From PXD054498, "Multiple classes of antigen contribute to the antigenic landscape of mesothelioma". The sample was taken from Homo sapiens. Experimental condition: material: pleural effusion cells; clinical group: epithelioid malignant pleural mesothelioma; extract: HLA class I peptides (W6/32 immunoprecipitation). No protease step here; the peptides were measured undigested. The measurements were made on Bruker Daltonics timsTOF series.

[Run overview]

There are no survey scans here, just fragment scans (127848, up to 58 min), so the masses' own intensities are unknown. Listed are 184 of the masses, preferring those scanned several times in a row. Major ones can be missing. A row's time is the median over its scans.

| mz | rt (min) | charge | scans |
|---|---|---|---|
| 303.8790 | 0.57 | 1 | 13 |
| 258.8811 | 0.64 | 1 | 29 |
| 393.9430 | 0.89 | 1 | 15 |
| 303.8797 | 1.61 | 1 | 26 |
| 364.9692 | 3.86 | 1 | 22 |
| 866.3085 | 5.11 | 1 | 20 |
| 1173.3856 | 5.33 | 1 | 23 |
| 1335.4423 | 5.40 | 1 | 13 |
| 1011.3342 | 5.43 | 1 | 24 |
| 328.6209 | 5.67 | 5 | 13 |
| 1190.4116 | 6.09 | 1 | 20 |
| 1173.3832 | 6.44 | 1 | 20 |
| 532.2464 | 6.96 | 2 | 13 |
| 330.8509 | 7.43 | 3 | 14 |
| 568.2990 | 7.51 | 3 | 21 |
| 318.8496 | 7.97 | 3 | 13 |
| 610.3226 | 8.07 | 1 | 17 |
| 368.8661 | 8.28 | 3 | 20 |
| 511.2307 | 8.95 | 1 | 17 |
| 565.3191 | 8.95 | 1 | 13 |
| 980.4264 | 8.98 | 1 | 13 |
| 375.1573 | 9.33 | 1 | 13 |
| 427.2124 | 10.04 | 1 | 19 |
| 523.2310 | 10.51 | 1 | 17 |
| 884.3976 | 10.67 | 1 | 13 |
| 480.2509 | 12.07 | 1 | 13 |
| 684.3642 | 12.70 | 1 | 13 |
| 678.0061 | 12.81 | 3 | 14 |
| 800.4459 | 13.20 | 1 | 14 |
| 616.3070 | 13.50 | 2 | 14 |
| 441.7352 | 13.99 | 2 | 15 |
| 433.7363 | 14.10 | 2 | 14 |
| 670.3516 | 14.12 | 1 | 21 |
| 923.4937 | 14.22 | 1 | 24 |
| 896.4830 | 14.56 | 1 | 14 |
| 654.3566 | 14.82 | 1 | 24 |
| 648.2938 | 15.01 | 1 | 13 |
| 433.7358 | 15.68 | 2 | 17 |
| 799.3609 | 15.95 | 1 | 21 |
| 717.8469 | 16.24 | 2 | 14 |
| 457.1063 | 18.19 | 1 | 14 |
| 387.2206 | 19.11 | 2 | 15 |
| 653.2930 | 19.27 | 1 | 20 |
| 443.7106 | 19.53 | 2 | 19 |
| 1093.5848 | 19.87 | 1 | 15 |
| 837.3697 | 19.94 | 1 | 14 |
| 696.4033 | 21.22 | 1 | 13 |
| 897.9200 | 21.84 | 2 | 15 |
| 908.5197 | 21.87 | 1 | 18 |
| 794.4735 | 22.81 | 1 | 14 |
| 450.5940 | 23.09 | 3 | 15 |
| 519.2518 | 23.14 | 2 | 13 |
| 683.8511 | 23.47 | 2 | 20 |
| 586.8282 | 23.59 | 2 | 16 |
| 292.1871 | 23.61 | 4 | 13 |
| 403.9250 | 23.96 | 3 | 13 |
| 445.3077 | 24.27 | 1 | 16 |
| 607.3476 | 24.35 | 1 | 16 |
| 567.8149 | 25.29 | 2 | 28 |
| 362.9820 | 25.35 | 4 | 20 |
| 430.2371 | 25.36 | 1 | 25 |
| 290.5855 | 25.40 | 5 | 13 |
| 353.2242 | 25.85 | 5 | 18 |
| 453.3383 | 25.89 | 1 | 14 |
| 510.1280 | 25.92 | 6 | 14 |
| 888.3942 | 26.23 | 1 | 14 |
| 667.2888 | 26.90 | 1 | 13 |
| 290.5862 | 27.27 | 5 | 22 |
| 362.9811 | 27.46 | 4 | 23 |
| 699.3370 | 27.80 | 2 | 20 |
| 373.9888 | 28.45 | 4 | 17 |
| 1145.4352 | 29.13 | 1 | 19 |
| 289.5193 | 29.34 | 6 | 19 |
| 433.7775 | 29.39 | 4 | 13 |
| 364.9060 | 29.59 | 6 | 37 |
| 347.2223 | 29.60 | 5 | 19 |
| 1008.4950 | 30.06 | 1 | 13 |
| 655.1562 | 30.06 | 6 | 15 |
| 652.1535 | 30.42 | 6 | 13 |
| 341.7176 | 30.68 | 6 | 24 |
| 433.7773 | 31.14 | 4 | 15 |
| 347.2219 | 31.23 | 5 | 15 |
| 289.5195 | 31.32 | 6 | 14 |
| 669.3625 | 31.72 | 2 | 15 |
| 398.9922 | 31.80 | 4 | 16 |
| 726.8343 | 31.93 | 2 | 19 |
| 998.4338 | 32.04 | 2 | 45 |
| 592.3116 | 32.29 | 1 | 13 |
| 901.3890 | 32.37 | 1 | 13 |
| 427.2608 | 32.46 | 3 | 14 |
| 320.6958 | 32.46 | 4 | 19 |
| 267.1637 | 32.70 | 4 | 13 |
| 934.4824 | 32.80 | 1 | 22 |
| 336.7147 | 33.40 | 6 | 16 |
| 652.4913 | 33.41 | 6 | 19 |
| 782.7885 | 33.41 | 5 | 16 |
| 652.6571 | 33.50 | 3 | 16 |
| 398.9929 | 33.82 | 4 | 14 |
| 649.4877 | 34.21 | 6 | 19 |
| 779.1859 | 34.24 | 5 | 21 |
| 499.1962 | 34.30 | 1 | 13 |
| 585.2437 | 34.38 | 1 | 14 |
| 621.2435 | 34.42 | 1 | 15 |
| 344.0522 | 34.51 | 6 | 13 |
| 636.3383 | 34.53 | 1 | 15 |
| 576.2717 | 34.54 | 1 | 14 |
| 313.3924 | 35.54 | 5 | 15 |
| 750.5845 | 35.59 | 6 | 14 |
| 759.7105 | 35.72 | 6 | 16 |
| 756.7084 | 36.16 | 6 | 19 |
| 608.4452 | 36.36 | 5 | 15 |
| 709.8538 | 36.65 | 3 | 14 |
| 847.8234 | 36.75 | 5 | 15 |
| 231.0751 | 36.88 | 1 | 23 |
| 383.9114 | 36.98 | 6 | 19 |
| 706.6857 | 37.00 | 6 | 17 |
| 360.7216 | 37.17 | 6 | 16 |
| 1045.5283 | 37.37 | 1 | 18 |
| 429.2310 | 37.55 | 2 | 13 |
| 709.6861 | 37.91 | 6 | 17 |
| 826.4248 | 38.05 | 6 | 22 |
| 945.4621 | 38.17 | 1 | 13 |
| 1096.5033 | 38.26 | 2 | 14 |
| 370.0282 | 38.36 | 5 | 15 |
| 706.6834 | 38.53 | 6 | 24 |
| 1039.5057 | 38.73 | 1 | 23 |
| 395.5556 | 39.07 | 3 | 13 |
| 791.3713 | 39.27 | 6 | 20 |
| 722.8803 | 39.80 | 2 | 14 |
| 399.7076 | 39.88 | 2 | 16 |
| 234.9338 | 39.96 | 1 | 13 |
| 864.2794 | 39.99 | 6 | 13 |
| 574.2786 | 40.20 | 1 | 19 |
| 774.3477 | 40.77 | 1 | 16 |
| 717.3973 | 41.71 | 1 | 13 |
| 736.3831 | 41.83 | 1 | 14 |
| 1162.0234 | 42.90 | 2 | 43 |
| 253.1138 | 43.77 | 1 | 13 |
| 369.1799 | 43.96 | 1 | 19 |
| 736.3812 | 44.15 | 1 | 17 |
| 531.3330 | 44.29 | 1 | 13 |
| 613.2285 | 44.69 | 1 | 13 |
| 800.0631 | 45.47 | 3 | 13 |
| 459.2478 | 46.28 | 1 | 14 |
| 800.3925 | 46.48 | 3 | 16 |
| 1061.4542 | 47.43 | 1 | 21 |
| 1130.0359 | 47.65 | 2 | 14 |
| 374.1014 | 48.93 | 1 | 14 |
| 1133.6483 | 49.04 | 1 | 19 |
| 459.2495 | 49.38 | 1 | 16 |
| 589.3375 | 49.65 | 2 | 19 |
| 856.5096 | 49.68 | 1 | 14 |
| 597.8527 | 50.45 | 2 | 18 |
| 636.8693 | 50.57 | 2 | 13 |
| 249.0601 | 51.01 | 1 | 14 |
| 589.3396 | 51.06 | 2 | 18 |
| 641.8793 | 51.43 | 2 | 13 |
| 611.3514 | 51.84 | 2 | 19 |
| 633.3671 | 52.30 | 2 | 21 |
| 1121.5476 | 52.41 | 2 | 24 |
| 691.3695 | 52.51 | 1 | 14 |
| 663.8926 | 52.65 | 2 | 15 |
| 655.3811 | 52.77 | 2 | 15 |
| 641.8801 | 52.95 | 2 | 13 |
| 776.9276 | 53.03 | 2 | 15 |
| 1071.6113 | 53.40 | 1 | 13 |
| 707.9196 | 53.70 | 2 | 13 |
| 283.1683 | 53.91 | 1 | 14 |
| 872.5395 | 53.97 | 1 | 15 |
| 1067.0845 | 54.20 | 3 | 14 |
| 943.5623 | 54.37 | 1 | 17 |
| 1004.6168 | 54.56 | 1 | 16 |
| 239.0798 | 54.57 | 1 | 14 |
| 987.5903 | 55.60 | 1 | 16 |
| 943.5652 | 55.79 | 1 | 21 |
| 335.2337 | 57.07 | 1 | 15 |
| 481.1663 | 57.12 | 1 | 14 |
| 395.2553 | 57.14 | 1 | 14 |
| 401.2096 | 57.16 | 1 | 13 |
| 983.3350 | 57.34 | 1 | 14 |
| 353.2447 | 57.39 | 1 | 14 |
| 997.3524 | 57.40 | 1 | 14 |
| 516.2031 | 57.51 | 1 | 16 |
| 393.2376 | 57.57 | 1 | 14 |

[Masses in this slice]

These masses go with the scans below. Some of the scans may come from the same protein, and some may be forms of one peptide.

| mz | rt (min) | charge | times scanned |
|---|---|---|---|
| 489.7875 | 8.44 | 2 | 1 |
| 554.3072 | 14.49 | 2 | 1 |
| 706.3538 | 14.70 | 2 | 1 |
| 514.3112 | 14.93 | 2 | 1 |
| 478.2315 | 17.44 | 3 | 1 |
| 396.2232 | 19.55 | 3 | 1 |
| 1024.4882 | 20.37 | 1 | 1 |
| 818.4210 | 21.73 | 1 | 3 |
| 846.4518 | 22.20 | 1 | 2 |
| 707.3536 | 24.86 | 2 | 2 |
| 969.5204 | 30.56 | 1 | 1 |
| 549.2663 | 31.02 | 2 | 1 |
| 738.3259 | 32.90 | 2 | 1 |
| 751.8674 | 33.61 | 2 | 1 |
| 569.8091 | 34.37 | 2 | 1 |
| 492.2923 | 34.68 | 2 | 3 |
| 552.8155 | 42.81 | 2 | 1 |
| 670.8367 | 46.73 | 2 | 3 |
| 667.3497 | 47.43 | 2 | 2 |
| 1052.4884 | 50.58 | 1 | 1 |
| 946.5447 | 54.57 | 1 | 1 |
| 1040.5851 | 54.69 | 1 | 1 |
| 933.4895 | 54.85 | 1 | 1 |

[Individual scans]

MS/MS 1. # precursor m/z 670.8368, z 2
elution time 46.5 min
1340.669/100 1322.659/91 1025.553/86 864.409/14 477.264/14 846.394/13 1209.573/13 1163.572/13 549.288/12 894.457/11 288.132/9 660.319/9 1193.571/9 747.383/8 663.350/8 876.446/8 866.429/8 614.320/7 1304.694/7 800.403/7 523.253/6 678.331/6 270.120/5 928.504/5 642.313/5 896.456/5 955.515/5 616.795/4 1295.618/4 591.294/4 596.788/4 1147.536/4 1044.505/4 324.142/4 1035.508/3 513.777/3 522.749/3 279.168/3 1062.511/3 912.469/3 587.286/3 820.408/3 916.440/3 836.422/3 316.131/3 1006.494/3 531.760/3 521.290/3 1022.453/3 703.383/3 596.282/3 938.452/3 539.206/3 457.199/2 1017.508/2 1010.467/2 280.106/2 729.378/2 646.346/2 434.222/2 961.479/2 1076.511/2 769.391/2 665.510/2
Fragment ions: y2 +FI at 279.17, y4 +PT at 477.26, y5 +W at 663.35, y6 +H at 800.40, y7 +K at 928.50, y8 +P at 1025.55, b2 +EW at 316.13, b5 +PKH at 678.33, b6 +W at 864.41, b7 +P at 961.48, b8 +T at 1062.51, b8^2 at 531.76, b9 +F at 1209.57, b4-H2O at 523.25, b5-H2O at 660.32, b6-H2O at 846.39, b8-H2O at 1044.51, b8-H2O^2 at 522.75, b9-H2O^2 at 596.28, b9-NH3^2 at 596.79, a2 at 288.13, a6 at 836.42, p at 1340.67, int WPKH at 549.29, int PKHWP at 646.35, int PKHWPT at 747.38
Best hit: EWPKHWPTFI
Confidence in the match: confident, 99%
Lower-ranked matches: none in contention

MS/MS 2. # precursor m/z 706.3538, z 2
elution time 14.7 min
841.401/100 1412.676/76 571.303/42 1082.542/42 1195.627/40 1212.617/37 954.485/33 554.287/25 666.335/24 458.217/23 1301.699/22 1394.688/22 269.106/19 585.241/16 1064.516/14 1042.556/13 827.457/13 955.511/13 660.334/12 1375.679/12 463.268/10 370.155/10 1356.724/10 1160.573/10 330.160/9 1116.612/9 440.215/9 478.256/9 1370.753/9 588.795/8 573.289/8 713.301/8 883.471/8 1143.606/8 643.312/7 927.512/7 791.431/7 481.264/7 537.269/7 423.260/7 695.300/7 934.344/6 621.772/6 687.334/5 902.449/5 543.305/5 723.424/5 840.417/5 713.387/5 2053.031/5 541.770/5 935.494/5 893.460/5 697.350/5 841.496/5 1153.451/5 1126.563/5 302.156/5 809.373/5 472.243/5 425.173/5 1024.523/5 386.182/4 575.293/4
Fragment ions: y2 +SY at 269.11, y3 +T at 370.16, y5 +QS at 585.24, y6 +Q at 713.30, y7 +K at 841.40, y8 +I at 954.49, y9 +Q at 1082.54, y9^2 at 541.77, y10 +I at 1195.63, b3 +SEI at 330.16, b4 +Q at 458.22, b5 +I at 571.30, b7 +KQ at 827.46, b8 +Q at 955.51, b8^2 at 478.26, b9 +S at 1042.56, b10 +T at 1143.61, y6-H2O at 695.30, y9-H2O at 1064.52, b4-H2O at 440.22, b5-NH3 at 554.29, b9-H2O at 1024.52, b10-NH3 at 1126.56, b11-H2O at 1212.62, a3 at 302.16, a5 at 543.31, a8 at 927.51, p-H2O^2 at 697.35, int KQQS at 472.24
Best hit: SEIQIKQQSTSY
Confidence in the match: confident, 99%
Lower-ranked matches: none in contention

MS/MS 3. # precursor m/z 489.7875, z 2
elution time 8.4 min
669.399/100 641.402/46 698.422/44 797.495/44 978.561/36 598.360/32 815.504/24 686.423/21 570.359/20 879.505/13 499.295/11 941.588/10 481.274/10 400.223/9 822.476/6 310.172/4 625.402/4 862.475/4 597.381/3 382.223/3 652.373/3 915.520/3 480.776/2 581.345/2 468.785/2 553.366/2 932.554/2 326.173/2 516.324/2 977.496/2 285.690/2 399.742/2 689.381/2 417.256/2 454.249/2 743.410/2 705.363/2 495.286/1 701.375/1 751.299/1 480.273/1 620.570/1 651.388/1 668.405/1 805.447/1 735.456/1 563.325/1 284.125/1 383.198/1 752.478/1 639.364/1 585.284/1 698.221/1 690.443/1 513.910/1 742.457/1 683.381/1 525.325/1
Fragment ions: y2 +KY at 310.17, y4 +VA at 480.27, y6 +RV at 735.46, y7 +S at 822.48, y8 +G at 879.51, b4 at 400.22, b5 +V at 499.30, b6 +V at 598.36, b7 +A at 669.40, b8 +K at 797.50, y7-NH3 at 805.45, y8-NH3 at 862.48, b4-H2O at 382.22, b4-NH3 at 383.20, b6-NH3 at 581.35, b7-H2O at 651.39, b7-NH3 at 652.37, a6 at 570.36, a7 at 641.40, p-H2O^2 at 480.78, p-NH3^2 at 481.27, p at 978.56
Best hit: VGSRVVAKY
Confidence in the match: confident, 99%
Lower-ranked matches: none in contention

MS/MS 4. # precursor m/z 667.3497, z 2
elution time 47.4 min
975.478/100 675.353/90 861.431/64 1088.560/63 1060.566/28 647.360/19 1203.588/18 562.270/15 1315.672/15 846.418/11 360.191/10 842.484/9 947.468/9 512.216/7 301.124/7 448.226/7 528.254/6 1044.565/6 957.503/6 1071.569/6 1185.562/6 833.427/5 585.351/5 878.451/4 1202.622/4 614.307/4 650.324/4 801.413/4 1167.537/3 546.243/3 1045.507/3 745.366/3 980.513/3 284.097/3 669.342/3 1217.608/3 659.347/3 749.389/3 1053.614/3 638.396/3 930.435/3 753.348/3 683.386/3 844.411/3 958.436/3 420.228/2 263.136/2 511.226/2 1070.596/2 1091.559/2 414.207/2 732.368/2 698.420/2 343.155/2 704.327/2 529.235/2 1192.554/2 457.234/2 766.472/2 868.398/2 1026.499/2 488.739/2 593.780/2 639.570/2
Fragment ions: y5 at 659.35, b3 +RYQ at 448.23, b4 +N at 562.27, b5 +I at 675.35, b6 +W at 861.43, b7 +N at 975.48, b8 +I at 1088.56, b6-NH3 at 844.41, b9-NH3 at 1185.56, a3 at 420.23, a5 at 647.36, a6 at 833.43, a7 at 947.47, a8 at 1060.57, int WN at 301.12, int NIW at 414.21, int NIWN at 528.25
Best hit: RYQNIWNINL
Confidence in the match: confident, 99%
Lower-ranked matches: none in contention

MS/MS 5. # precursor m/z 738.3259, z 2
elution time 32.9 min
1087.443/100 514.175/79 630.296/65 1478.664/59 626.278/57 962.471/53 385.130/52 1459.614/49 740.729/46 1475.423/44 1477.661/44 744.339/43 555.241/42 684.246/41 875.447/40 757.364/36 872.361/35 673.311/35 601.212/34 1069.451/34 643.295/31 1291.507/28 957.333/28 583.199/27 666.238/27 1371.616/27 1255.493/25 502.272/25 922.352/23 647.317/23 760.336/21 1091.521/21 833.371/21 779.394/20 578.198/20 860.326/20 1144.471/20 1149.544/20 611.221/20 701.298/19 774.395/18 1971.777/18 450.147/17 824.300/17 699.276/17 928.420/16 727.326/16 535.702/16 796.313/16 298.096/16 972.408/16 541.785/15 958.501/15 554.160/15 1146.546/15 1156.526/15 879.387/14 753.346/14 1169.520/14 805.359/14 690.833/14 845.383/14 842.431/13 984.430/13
Fragment ions: y5 at 502.27, y8 +GTN at 774.40, y9 +T at 875.45, y10 +S at 962.47, y11 +E at 1091.52, b4 at 385.13, b5 +E at 514.18, b6 +S at 601.21, b9 +TGT at 860.33, b11 +NI at 1087.44, b12 +G at 1144.47, y8-NH3 at 757.36, b6-H2O at 583.20, b7-H2O at 684.25, b10-NH3 at 957.33, b11-H2O at 1069.45, b13-H2O at 1255.49
Best hit: (pyro)-QSGEESTGTNIGEAL
Confidence in the match: confident, 99%
Lower-ranked matches: none in contention

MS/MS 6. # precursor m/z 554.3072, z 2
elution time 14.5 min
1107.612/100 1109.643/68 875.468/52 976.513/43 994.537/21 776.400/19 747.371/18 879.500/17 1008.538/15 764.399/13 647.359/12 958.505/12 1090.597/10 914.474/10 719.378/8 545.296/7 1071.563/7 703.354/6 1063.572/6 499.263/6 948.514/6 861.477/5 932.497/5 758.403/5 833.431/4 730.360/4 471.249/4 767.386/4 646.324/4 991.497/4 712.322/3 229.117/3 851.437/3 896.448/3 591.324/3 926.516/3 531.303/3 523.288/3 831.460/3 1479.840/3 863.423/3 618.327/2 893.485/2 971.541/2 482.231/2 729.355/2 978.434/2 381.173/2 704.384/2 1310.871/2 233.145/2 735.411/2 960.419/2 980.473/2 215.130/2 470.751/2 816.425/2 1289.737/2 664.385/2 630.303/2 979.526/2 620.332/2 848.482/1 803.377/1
Fragment ions: y2 +TL at 233.15, y7 at 879.50, y8 +E at 1008.54, b2 +VE at 229.12, b4 +NR at 499.26, b5 +F at 646.32, b6 +T at 747.37, b7 +K at 875.47, b8 +T at 976.51, y7-H2O at 861.48, b4-NH3 at 482.23, b6-H2O at 729.36, b8-H2O at 958.51, a5 at 618.33, a6 at 719.38, a8 at 948.51, p-H2O^2 at 545.30, p at 1107.61
Best hit: VENRFTKTL
Confidence in the match: confident, 99%
Lower-ranked matches: none in contention

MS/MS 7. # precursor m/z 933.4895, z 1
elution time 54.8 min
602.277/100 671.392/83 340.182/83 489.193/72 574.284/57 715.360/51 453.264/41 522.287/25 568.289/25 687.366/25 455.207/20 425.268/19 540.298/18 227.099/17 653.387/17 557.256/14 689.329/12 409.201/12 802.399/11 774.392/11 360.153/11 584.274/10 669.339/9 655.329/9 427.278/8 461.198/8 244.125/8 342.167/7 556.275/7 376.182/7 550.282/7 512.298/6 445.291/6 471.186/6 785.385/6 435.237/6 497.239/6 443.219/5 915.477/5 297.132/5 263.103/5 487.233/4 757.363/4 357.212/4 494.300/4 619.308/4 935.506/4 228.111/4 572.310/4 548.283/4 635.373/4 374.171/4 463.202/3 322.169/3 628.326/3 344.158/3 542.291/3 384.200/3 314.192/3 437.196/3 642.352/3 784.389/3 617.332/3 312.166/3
Fragment ions: y6 at 671.39, b2 +DF at 263.10, b3 +P at 360.15, b4 +E at 489.19, b5 +L at 602.28, b6 +L at 715.36, b7 +S at 802.40, y6-H2O at 653.39, b4-H2O at 471.19, b5-H2O at 584.27, b7-H2O at 784.39, a4 at 461.20, a5 at 574.28, a6 at 687.37, a7 at 774.39, p-H2O at 915.48, int PE at 227.10, int PEL-H2O at 322.17, int PEL at 340.18, int FPE at 374.17, int PELL at 453.26, int PELLS at 540.30
Best hit: DFPELLSL
Confidence in the match: confident, 98%
Lower-ranked matches: none in contention

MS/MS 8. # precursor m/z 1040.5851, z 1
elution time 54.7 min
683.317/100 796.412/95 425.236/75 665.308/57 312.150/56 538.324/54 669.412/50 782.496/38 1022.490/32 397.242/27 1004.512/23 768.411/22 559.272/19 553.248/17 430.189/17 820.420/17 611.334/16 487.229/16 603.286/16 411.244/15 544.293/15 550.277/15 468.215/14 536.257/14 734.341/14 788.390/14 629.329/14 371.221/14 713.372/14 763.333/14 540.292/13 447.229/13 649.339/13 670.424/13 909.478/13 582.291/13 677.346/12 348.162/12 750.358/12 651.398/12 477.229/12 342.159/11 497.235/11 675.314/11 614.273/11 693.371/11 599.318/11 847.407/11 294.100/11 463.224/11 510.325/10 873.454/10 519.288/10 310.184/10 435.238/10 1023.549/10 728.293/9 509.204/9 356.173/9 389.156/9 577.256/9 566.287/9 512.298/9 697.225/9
Fragment ions: y6 at 669.41, y7 +L at 782.50, b6 at 683.32, b7 +I at 796.41, b8 +I at 909.48, y6-H2O at 651.40, b5-H2O at 550.28, b6-H2O at 665.31, a7 at 768.41, p-NH3 at 1023.55, int PVD at 312.15, int LPVD at 425.24, int PVDII at 538.32, y6+i at 670.42
Best hit: EELPVDIIL
Confidence in the match: confident, 99%
Lower-ranked matches: none in contention

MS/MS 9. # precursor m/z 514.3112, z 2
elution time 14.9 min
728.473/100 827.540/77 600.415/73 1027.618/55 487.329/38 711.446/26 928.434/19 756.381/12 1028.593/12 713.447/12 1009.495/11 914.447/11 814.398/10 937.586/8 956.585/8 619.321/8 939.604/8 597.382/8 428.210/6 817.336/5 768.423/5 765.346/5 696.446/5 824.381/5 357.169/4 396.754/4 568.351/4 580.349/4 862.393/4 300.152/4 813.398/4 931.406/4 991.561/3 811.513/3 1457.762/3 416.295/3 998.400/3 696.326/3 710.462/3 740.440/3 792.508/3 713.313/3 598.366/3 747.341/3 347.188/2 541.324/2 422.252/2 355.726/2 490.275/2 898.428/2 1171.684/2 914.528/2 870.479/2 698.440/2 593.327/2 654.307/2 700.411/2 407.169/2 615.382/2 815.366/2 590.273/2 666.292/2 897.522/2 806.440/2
Fragment ions: y3 +RKL at 416.30, y4 +A at 487.33, y5 +I at 600.42, y6 +Q at 728.47, y7 +V at 827.54, y8 +E at 956.59, b3 +AEV at 300.15, b4 +Q at 428.21, b7 +IAR at 768.42, y6-NH3 at 711.45, a7 at 740.44, p at 1027.62, int EVQ at 357.17
Best hit: AEVQIARKL
Confidence in the match: confident, 99%
Lower-ranked matches: none in contention

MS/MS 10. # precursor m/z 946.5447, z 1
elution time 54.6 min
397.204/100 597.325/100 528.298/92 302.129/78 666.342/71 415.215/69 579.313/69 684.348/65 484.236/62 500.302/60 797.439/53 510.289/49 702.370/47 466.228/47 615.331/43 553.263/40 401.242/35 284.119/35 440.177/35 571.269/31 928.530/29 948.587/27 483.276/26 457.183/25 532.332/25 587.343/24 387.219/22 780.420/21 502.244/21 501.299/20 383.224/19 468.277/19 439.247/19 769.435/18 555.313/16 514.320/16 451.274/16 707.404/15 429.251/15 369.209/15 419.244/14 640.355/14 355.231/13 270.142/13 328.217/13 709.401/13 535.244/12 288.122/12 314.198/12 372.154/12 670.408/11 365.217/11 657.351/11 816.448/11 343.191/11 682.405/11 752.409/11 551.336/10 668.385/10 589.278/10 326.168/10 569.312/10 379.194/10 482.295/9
Fragment ions: y4 at 419.24, y5 +L at 532.33, b3 +AET at 302.13, b4 +L at 415.22, b5 +L at 528.30, b6 +S at 615.33, b7 +S at 702.37, y4-H2O at 401.24, y5-H2O at 514.32, b4-H2O at 397.20, b5-H2O at 510.29, b6-H2O at 597.33, b7-H2O at 684.35, b8-H2O at 797.44, a4 at 387.22, a5 at 500.30, a6 at 587.34, p-H2O at 928.53, int TLL at 328.22, a5+i at 501.30
Best hit: AETLLSSLL
Confidence in the match: confident, 99%
Lower-ranked matches: none in contention

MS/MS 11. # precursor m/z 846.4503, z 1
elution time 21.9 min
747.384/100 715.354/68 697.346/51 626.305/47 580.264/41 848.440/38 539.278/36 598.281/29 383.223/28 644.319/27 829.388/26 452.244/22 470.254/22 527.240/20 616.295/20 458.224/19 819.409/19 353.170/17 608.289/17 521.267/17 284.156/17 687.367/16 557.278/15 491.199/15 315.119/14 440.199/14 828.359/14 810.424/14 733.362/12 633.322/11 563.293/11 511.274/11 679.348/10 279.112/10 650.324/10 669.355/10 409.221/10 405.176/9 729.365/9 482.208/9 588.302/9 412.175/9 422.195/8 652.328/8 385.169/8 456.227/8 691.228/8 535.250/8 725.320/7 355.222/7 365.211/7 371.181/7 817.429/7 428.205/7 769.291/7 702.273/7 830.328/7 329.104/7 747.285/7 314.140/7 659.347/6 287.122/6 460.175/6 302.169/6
Fragment ions: y6 at 563.29, y7 +S at 650.32, y8 +P at 747.38, b3 +VPS at 284.16, b4 +V at 383.22, b5 +S at 470.25, b6 +S at 557.28, b7 +S at 644.32, b8 +A at 715.35, y8-H2O at 729.37, b4-H2O at 365.21, b5-H2O at 452.24, b6-H2O at 539.28, b7-H2O at 626.31, b8-H2O at 697.35, int PSVS at 371.18, int PSVSS at 458.22
Best hit: VPSVSSSAL
Confidence in the match: confident, 99%
Lower-ranked matches: none in contention

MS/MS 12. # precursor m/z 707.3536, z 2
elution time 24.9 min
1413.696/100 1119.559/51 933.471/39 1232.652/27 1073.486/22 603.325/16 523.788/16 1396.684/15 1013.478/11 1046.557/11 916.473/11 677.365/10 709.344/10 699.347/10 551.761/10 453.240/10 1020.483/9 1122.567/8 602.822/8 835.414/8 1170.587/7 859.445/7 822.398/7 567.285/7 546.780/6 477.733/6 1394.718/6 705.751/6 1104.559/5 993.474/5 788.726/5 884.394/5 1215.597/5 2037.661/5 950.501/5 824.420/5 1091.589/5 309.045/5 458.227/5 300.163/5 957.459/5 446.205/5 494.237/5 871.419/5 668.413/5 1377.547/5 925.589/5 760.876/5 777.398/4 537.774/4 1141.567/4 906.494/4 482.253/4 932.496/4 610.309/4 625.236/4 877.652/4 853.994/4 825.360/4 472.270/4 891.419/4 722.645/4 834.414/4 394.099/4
Fragment ions: y6 at 822.40, y9 +KDG at 1122.57, b7 at 834.41, b8 +V at 933.47, b9 +W at 1119.56, b10 +L at 1232.65, y9-H2O at 1104.56, b8-NH3 at 916.47, b8-H2O^2 at 458.23, b9-NH3^2 at 551.76, b10-NH3 at 1215.60
Best hit: KYKDGNQVWLY
Confidence in the match: confident, 99%
Lower-ranked matches: none in contention

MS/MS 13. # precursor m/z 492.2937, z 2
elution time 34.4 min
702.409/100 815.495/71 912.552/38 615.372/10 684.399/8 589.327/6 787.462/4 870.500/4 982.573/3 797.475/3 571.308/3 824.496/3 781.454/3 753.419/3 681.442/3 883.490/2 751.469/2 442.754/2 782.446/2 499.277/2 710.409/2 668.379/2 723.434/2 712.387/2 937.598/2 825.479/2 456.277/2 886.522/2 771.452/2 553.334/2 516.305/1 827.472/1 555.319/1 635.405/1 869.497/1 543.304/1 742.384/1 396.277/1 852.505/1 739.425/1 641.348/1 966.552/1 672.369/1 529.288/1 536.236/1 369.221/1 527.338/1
Fragment ions: y4 at 516.31, y5 +V at 615.37, y6 +S at 702.41, y7 +I at 815.50, y8 +P at 912.55, b4 at 369.22, b7 +VRV at 723.43, b8 +E at 852.51, y4-NH3 at 499.28, y6-H2O at 684.40, y7-H2O at 797.48, a8 at 824.50, int PISVR at 553.33
Best hit: APISVRVEL
Confidence in the match: confident, 99%
Lower-ranked matches: none in contention

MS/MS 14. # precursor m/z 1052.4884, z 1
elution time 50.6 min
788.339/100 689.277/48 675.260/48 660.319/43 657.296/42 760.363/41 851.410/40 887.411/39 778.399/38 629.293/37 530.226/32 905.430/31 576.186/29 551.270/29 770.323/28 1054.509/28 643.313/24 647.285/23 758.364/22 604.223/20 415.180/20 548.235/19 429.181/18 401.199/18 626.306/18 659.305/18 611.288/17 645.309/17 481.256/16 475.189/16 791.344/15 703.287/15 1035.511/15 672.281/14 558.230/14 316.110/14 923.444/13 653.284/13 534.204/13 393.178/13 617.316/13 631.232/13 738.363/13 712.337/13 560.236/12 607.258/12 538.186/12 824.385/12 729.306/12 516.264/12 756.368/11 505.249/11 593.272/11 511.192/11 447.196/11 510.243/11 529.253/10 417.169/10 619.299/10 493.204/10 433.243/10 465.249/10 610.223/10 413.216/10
Fragment ions: b5 at 604.22, b6 +A at 675.26, b7 +L at 788.34, b8 +V at 887.41
Best hit: MEVDEALVF
Confidence in the match: confident, 99%
Lower-ranked matches: none in contention

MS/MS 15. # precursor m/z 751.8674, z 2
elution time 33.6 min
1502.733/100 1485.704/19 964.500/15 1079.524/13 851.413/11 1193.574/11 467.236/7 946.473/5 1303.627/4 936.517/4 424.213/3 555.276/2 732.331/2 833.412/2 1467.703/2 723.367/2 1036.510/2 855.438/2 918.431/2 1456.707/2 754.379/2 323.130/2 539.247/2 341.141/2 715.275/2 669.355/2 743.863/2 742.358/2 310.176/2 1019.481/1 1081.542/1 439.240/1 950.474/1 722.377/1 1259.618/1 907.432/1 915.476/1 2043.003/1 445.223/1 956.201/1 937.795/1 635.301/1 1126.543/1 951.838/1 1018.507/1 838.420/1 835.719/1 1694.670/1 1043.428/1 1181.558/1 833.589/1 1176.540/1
Fragment ions: y2 +KY at 310.18, y3 +N at 424.21, y4 +D at 539.25, y8 at 1036.51, b3 +RFY at 467.24, b6 +PWT at 851.41, b7 +I at 964.50, b8 +D at 1079.52, b9 +N at 1193.57, y5-NH3 at 635.30, y8-H2O at 1018.51, y8-NH3 at 1019.48, y9-H2O at 1181.56, b6-H2O at 833.41, b7-H2O at 946.47, b9-NH3 at 1176.54, b10-H2O at 1303.63, a3 at 439.24, a7 at 936.52, p at 1502.73
Best hit: RFYPWTIDNKY
Confidence in the match: confident, 99%
Lower-ranked matches: none in contention

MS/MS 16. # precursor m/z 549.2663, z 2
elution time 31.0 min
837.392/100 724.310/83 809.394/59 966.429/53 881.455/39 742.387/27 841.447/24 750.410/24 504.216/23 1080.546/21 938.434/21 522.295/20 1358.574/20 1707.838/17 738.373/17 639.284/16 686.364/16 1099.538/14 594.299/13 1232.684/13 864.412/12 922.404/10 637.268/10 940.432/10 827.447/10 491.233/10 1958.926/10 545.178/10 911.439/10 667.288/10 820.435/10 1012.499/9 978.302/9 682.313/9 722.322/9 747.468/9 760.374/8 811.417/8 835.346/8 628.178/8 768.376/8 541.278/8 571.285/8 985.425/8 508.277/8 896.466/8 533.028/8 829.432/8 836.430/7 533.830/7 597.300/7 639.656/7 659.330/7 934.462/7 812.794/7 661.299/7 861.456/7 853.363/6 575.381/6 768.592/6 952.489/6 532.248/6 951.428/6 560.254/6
Fragment ions: y5 at 594.30, y6 +R at 750.41, y7 +M at 881.46, b4 at 504.22, b5 +Y at 667.29, b6 +G at 724.31, b7 +I at 837.39, b8 +E at 966.43, y7-NH3 at 864.41, a5 at 639.28, a7 at 809.39, a8 at 938.43
Best hit: SEMRYGIEI
Confidence in the match: confident, 99%
Lower-ranked matches: none in contention

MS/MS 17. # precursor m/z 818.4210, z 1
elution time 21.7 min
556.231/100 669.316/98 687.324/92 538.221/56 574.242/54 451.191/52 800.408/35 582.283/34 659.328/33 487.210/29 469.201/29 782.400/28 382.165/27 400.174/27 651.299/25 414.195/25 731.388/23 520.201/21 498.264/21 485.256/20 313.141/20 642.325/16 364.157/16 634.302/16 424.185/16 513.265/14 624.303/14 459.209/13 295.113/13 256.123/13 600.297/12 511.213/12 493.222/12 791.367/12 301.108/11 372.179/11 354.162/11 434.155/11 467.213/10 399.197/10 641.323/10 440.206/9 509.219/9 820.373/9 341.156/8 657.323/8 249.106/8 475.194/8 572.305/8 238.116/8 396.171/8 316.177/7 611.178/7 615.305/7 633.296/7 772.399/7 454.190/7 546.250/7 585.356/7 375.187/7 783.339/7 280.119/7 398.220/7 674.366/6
Fragment ions: y8 at 731.39, b3 +SPA at 256.12, b5 +GS at 400.17, b6 +S at 487.21, b7 +S at 574.24, b8 +I at 687.32, b5-H2O at 382.17, b6-H2O at 469.20, b7-H2O at 556.23, b8-H2O at 669.32, a5 at 372.18, a6 at 459.21, a7 at 546.25, a8 at 659.33, p-H2O at 800.41, int SSSI at 375.19
Best hit: SPAGSSSIL
Confidence in the match: confident, 99%
Lower-ranked matches: none in contention

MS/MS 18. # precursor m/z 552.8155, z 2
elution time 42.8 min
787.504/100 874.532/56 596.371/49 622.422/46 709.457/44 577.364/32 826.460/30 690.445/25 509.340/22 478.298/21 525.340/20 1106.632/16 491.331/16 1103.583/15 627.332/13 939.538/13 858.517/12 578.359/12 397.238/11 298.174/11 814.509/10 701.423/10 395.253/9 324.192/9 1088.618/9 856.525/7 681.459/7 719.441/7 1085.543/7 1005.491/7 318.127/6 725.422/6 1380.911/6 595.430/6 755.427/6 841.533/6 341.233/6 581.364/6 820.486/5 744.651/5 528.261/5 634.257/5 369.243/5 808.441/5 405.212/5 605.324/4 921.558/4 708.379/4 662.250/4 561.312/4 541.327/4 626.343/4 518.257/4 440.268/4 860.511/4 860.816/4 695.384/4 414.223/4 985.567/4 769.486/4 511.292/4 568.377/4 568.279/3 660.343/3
Fragment ions: y4 at 478.30, y5 +V at 577.36, y6 +L at 690.45, y7 +P at 787.50, y8 +S at 874.53, b3 +TES at 318.13, b5 +PL at 528.26, b6 +V at 627.33, b7 +K at 755.43, b8 +A at 826.46, b9 +I at 939.54, y8-H2O at 856.53, y9-H2O at 985.57, b8-H2O at 808.44, b8-NH3^2 at 405.21, int SPL at 298.17, int SPLV at 397.24, int PLVKA at 509.34, int PLVKAI at 622.42, y5+i at 578.36
Best hit: TESPLVKAIF
Confidence in the match: confident, 99%
Lower-ranked matches: none in contention

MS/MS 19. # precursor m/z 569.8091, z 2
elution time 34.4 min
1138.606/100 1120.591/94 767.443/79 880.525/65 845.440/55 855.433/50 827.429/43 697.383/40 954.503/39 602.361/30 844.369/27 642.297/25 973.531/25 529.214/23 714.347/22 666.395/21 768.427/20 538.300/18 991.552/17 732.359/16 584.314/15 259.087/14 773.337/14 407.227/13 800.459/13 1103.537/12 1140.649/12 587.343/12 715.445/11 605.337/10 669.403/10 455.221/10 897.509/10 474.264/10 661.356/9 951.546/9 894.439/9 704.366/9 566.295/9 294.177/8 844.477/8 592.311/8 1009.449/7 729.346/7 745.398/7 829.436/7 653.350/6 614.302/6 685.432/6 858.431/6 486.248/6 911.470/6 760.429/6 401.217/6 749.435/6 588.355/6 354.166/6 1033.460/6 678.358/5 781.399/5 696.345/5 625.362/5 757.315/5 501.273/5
Fragment ions: y2 +KF at 294.18, y4 +ML at 538.30, y5 +K at 666.40, y6 +T at 767.44, y7 +I at 880.53, b2 +EE at 259.09, b6 at 732.36, b7 +L at 845.44, b8 +K at 973.53, y6-H2O at 749.44, y8-H2O at 991.55, b3-H2O at 354.17, b6-H2O at 714.35, b7-H2O at 827.43, a6 at 704.37, p at 1138.61, int ITKM at 474.26
Best hit: EEITKMLKF
Confidence in the match: confident, 99%
Lower-ranked matches: none in contention

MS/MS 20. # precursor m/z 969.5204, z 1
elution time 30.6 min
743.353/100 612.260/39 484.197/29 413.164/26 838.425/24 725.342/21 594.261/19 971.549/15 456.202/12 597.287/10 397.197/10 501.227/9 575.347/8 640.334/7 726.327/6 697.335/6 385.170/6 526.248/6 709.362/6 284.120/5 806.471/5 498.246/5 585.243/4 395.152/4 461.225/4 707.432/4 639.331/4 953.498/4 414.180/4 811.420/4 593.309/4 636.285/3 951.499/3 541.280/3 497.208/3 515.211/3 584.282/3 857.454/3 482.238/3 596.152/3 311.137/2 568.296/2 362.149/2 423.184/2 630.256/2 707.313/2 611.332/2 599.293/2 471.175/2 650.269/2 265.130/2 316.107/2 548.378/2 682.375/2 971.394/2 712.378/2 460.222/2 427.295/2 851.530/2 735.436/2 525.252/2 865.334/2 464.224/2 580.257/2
Fragment ions: y4 at 460.22, y7 +PDA at 743.35, b6 at 639.33, b8 +AQ at 838.43, y7-H2O at 725.34, y7-NH3 at 726.33, a6 at 611.33, p-H2O at 951.50, int PDA at 284.12, int PDAE at 413.16, int PDAEA at 484.20, int PDAEAQ at 612.26
Best hit: LLPDAEAQL
Confidence in the match: probable, 95%
Lower-ranked matches: none in contention

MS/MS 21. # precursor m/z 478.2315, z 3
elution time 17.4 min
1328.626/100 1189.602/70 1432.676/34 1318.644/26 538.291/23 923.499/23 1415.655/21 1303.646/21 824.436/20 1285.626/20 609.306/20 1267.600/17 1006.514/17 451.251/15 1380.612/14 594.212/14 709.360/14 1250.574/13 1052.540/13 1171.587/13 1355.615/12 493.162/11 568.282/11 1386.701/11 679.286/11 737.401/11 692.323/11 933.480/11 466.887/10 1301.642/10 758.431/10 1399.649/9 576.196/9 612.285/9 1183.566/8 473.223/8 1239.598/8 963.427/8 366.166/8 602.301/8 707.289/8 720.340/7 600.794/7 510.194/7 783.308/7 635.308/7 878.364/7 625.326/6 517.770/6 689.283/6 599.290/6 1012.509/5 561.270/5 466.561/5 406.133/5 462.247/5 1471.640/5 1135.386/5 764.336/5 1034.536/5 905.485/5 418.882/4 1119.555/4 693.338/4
Fragment ions: y4 at 609.31, y5 +K at 737.40, y6 +S at 824.44, y7 +V at 923.50, y7^2 at 462.25, y8 +E at 1052.54, y9 +H at 1189.60, y10 +E at 1318.64, b4 at 510.19, b10 at 1267.60, y7-H2O at 905.49, y8-H2O at 1034.54, y8-H2O^2 at 517.77, y9-H2O at 1171.59, b4-NH3 at 493.16, b10-NH3 at 1250.57, a10 at 1239.60, p at 1432.68
Best hit: NEHEVSKRWTF
Confidence in the match: confident, 99%
Lower-ranked matches: none in contention

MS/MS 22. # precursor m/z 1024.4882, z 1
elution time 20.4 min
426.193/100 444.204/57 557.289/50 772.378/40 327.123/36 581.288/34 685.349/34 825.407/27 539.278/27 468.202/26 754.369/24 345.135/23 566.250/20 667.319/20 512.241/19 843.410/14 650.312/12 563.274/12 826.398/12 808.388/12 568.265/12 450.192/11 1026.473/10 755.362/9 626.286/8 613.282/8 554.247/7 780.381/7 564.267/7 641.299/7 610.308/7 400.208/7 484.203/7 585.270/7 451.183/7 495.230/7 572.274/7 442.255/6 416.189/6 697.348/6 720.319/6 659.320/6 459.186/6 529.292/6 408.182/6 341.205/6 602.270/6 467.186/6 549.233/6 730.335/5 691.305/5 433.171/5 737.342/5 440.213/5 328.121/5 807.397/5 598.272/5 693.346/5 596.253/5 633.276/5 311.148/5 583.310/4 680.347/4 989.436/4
Fragment ions: y4 at 468.20, y5 +I at 581.29, y6 +V at 680.35, b3 +NET at 345.14, b4 +V at 444.20, b5 +I at 557.29, b6 +Q at 685.35, b7 +S at 772.38, b8 +A at 843.41, y4-H2O at 450.19, y4-NH3 at 451.18, y5-H2O at 563.27, y5-NH3 at 564.27, b4-H2O at 426.19, b5-H2O at 539.28, b6-H2O at 667.32, b7-H2O at 754.37, b7-NH3 at 755.36, b8-H2O at 825.41, b8-NH3 at 826.40, a5 at 529.29, int IQSA at 400.21, int TVIQ at 442.26
Best hit: NETVIQSAY
Confidence in the match: confident, 99%
Lower-ranked matches: none in contention

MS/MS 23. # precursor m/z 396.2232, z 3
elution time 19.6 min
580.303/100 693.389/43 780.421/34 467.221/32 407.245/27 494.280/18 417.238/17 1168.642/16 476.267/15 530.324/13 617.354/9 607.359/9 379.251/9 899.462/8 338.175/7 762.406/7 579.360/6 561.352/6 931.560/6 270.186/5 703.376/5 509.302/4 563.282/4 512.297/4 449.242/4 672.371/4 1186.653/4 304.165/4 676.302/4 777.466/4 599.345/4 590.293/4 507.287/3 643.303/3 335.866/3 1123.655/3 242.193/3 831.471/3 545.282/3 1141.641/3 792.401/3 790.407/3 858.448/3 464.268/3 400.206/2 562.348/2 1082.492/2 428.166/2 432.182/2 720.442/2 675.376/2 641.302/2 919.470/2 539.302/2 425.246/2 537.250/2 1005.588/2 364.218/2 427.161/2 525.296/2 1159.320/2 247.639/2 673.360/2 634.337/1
Fragment ions: y2 +RY at 338.18, y3 +E at 467.22, y4 +L at 580.30, y5 +L at 693.39, y6 +S at 780.42, b2 +RI at 270.19, b3 +H at 407.25, b4 +S at 494.28, b4^2 at 247.64, b5 +L at 607.36, b6 +L at 720.44, b7^2 +E at 425.25, b8 +R at 1005.59, y4-NH3 at 563.28, y5-H2O at 675.38, y6-H2O at 762.41, y7-H2O at 899.46, b4-H2O at 476.27, b7-H2O at 831.47, a2 at 242.19, a3 at 379.25, a5 at 579.36, p at 1186.65
Best hit: RIHSLLERY
Confidence in the match: confident, 99%
Lower-ranked matches: none in contention

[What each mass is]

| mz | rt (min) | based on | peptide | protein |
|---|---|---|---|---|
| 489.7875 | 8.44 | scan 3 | VGSRVVAKY | SETDB1 |
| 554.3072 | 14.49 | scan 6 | VENRFTKTL | DDX60L |
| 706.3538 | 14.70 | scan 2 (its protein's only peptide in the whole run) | SEIQIKQQSTSY | TRIP11 (rests on one peptide) |
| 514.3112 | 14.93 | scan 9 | AEVQIARKL | BMF |
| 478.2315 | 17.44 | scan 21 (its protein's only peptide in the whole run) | NEHEVSKRWTF | PRPF39 (rests on one peptide) |
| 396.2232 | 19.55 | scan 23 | RIHSLLERY | DDX60L |
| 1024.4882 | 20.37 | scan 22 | NETVIQSAY | DDX60L |
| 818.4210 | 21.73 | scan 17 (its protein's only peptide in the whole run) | SPAGSSSIL | ZSCAN18 (rests on one peptide) |
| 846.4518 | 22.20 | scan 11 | VPSVSSSAL | COPG1 |
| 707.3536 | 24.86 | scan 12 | KYKDGNQVWLY | SETDB1 |
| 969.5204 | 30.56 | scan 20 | LLPDAEAQL | TMEM128 |
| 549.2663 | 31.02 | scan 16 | SEMRYGIEI | OS9 |
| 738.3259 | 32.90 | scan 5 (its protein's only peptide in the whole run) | (pyro)-QSGEESTGTNIGEAL | DMKN (rests on one peptide) |
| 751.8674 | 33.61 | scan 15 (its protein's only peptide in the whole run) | RFYPWTIDNKY | AAGAB (rests on one peptide) |
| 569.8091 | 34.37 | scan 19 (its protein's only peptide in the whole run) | EEITKMLKF | ATG4C (rests on one peptide) |
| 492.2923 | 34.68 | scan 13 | APISVRVEL | EPM2AIP1 |
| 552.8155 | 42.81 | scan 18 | TESPLVKAIF | SREBF2 |
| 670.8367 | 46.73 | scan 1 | EWPKHWPTFI | XPO1 |
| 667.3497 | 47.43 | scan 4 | RYQNIWNINL | GSTK1 |
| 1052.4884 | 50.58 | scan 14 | MEVDEALVF | EPM2AIP1 |
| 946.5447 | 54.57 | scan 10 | AETLLSSLL | OS9 |
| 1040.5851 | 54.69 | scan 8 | EELPVDIIL | COPG1 |
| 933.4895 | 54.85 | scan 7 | DFPELLSL | DDX60L |

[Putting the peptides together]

- Scans 3 and 12: 2 peptides of Histone-lysine N-methyltransferase SETDB1 (SETDB1, Q15047). These scans cover residues 260-277 of its 1291 residues.
- Scans 6, 7, 22 and 23: 4 peptides of Probable ATP-dependent RNA helicase DDX60-like (DDX60L, Q5H9U9). These scans cover residues 96-103, 203-211, 659-667 and 808-816 of its 1706 residues.
- Scans 8 and 11: 2 peptides of Coatomer subunit gamma-1 (COPG1, Q9Y678). These scans cover residues 152-160 and 862-870 of its 874 residues.
- Scans 10 and 16: 2 peptides of Protein OS-9 (OS9, Q13438). These scans cover residues 3-11 and 37-45 of its 667 residues.
- Scans 13 and 14: 2 peptides of EPM2A-interacting protein 1 (EPM2AIP1, Q7L775). These scans cover residues 10-18 and 499-507 of its 607 residues.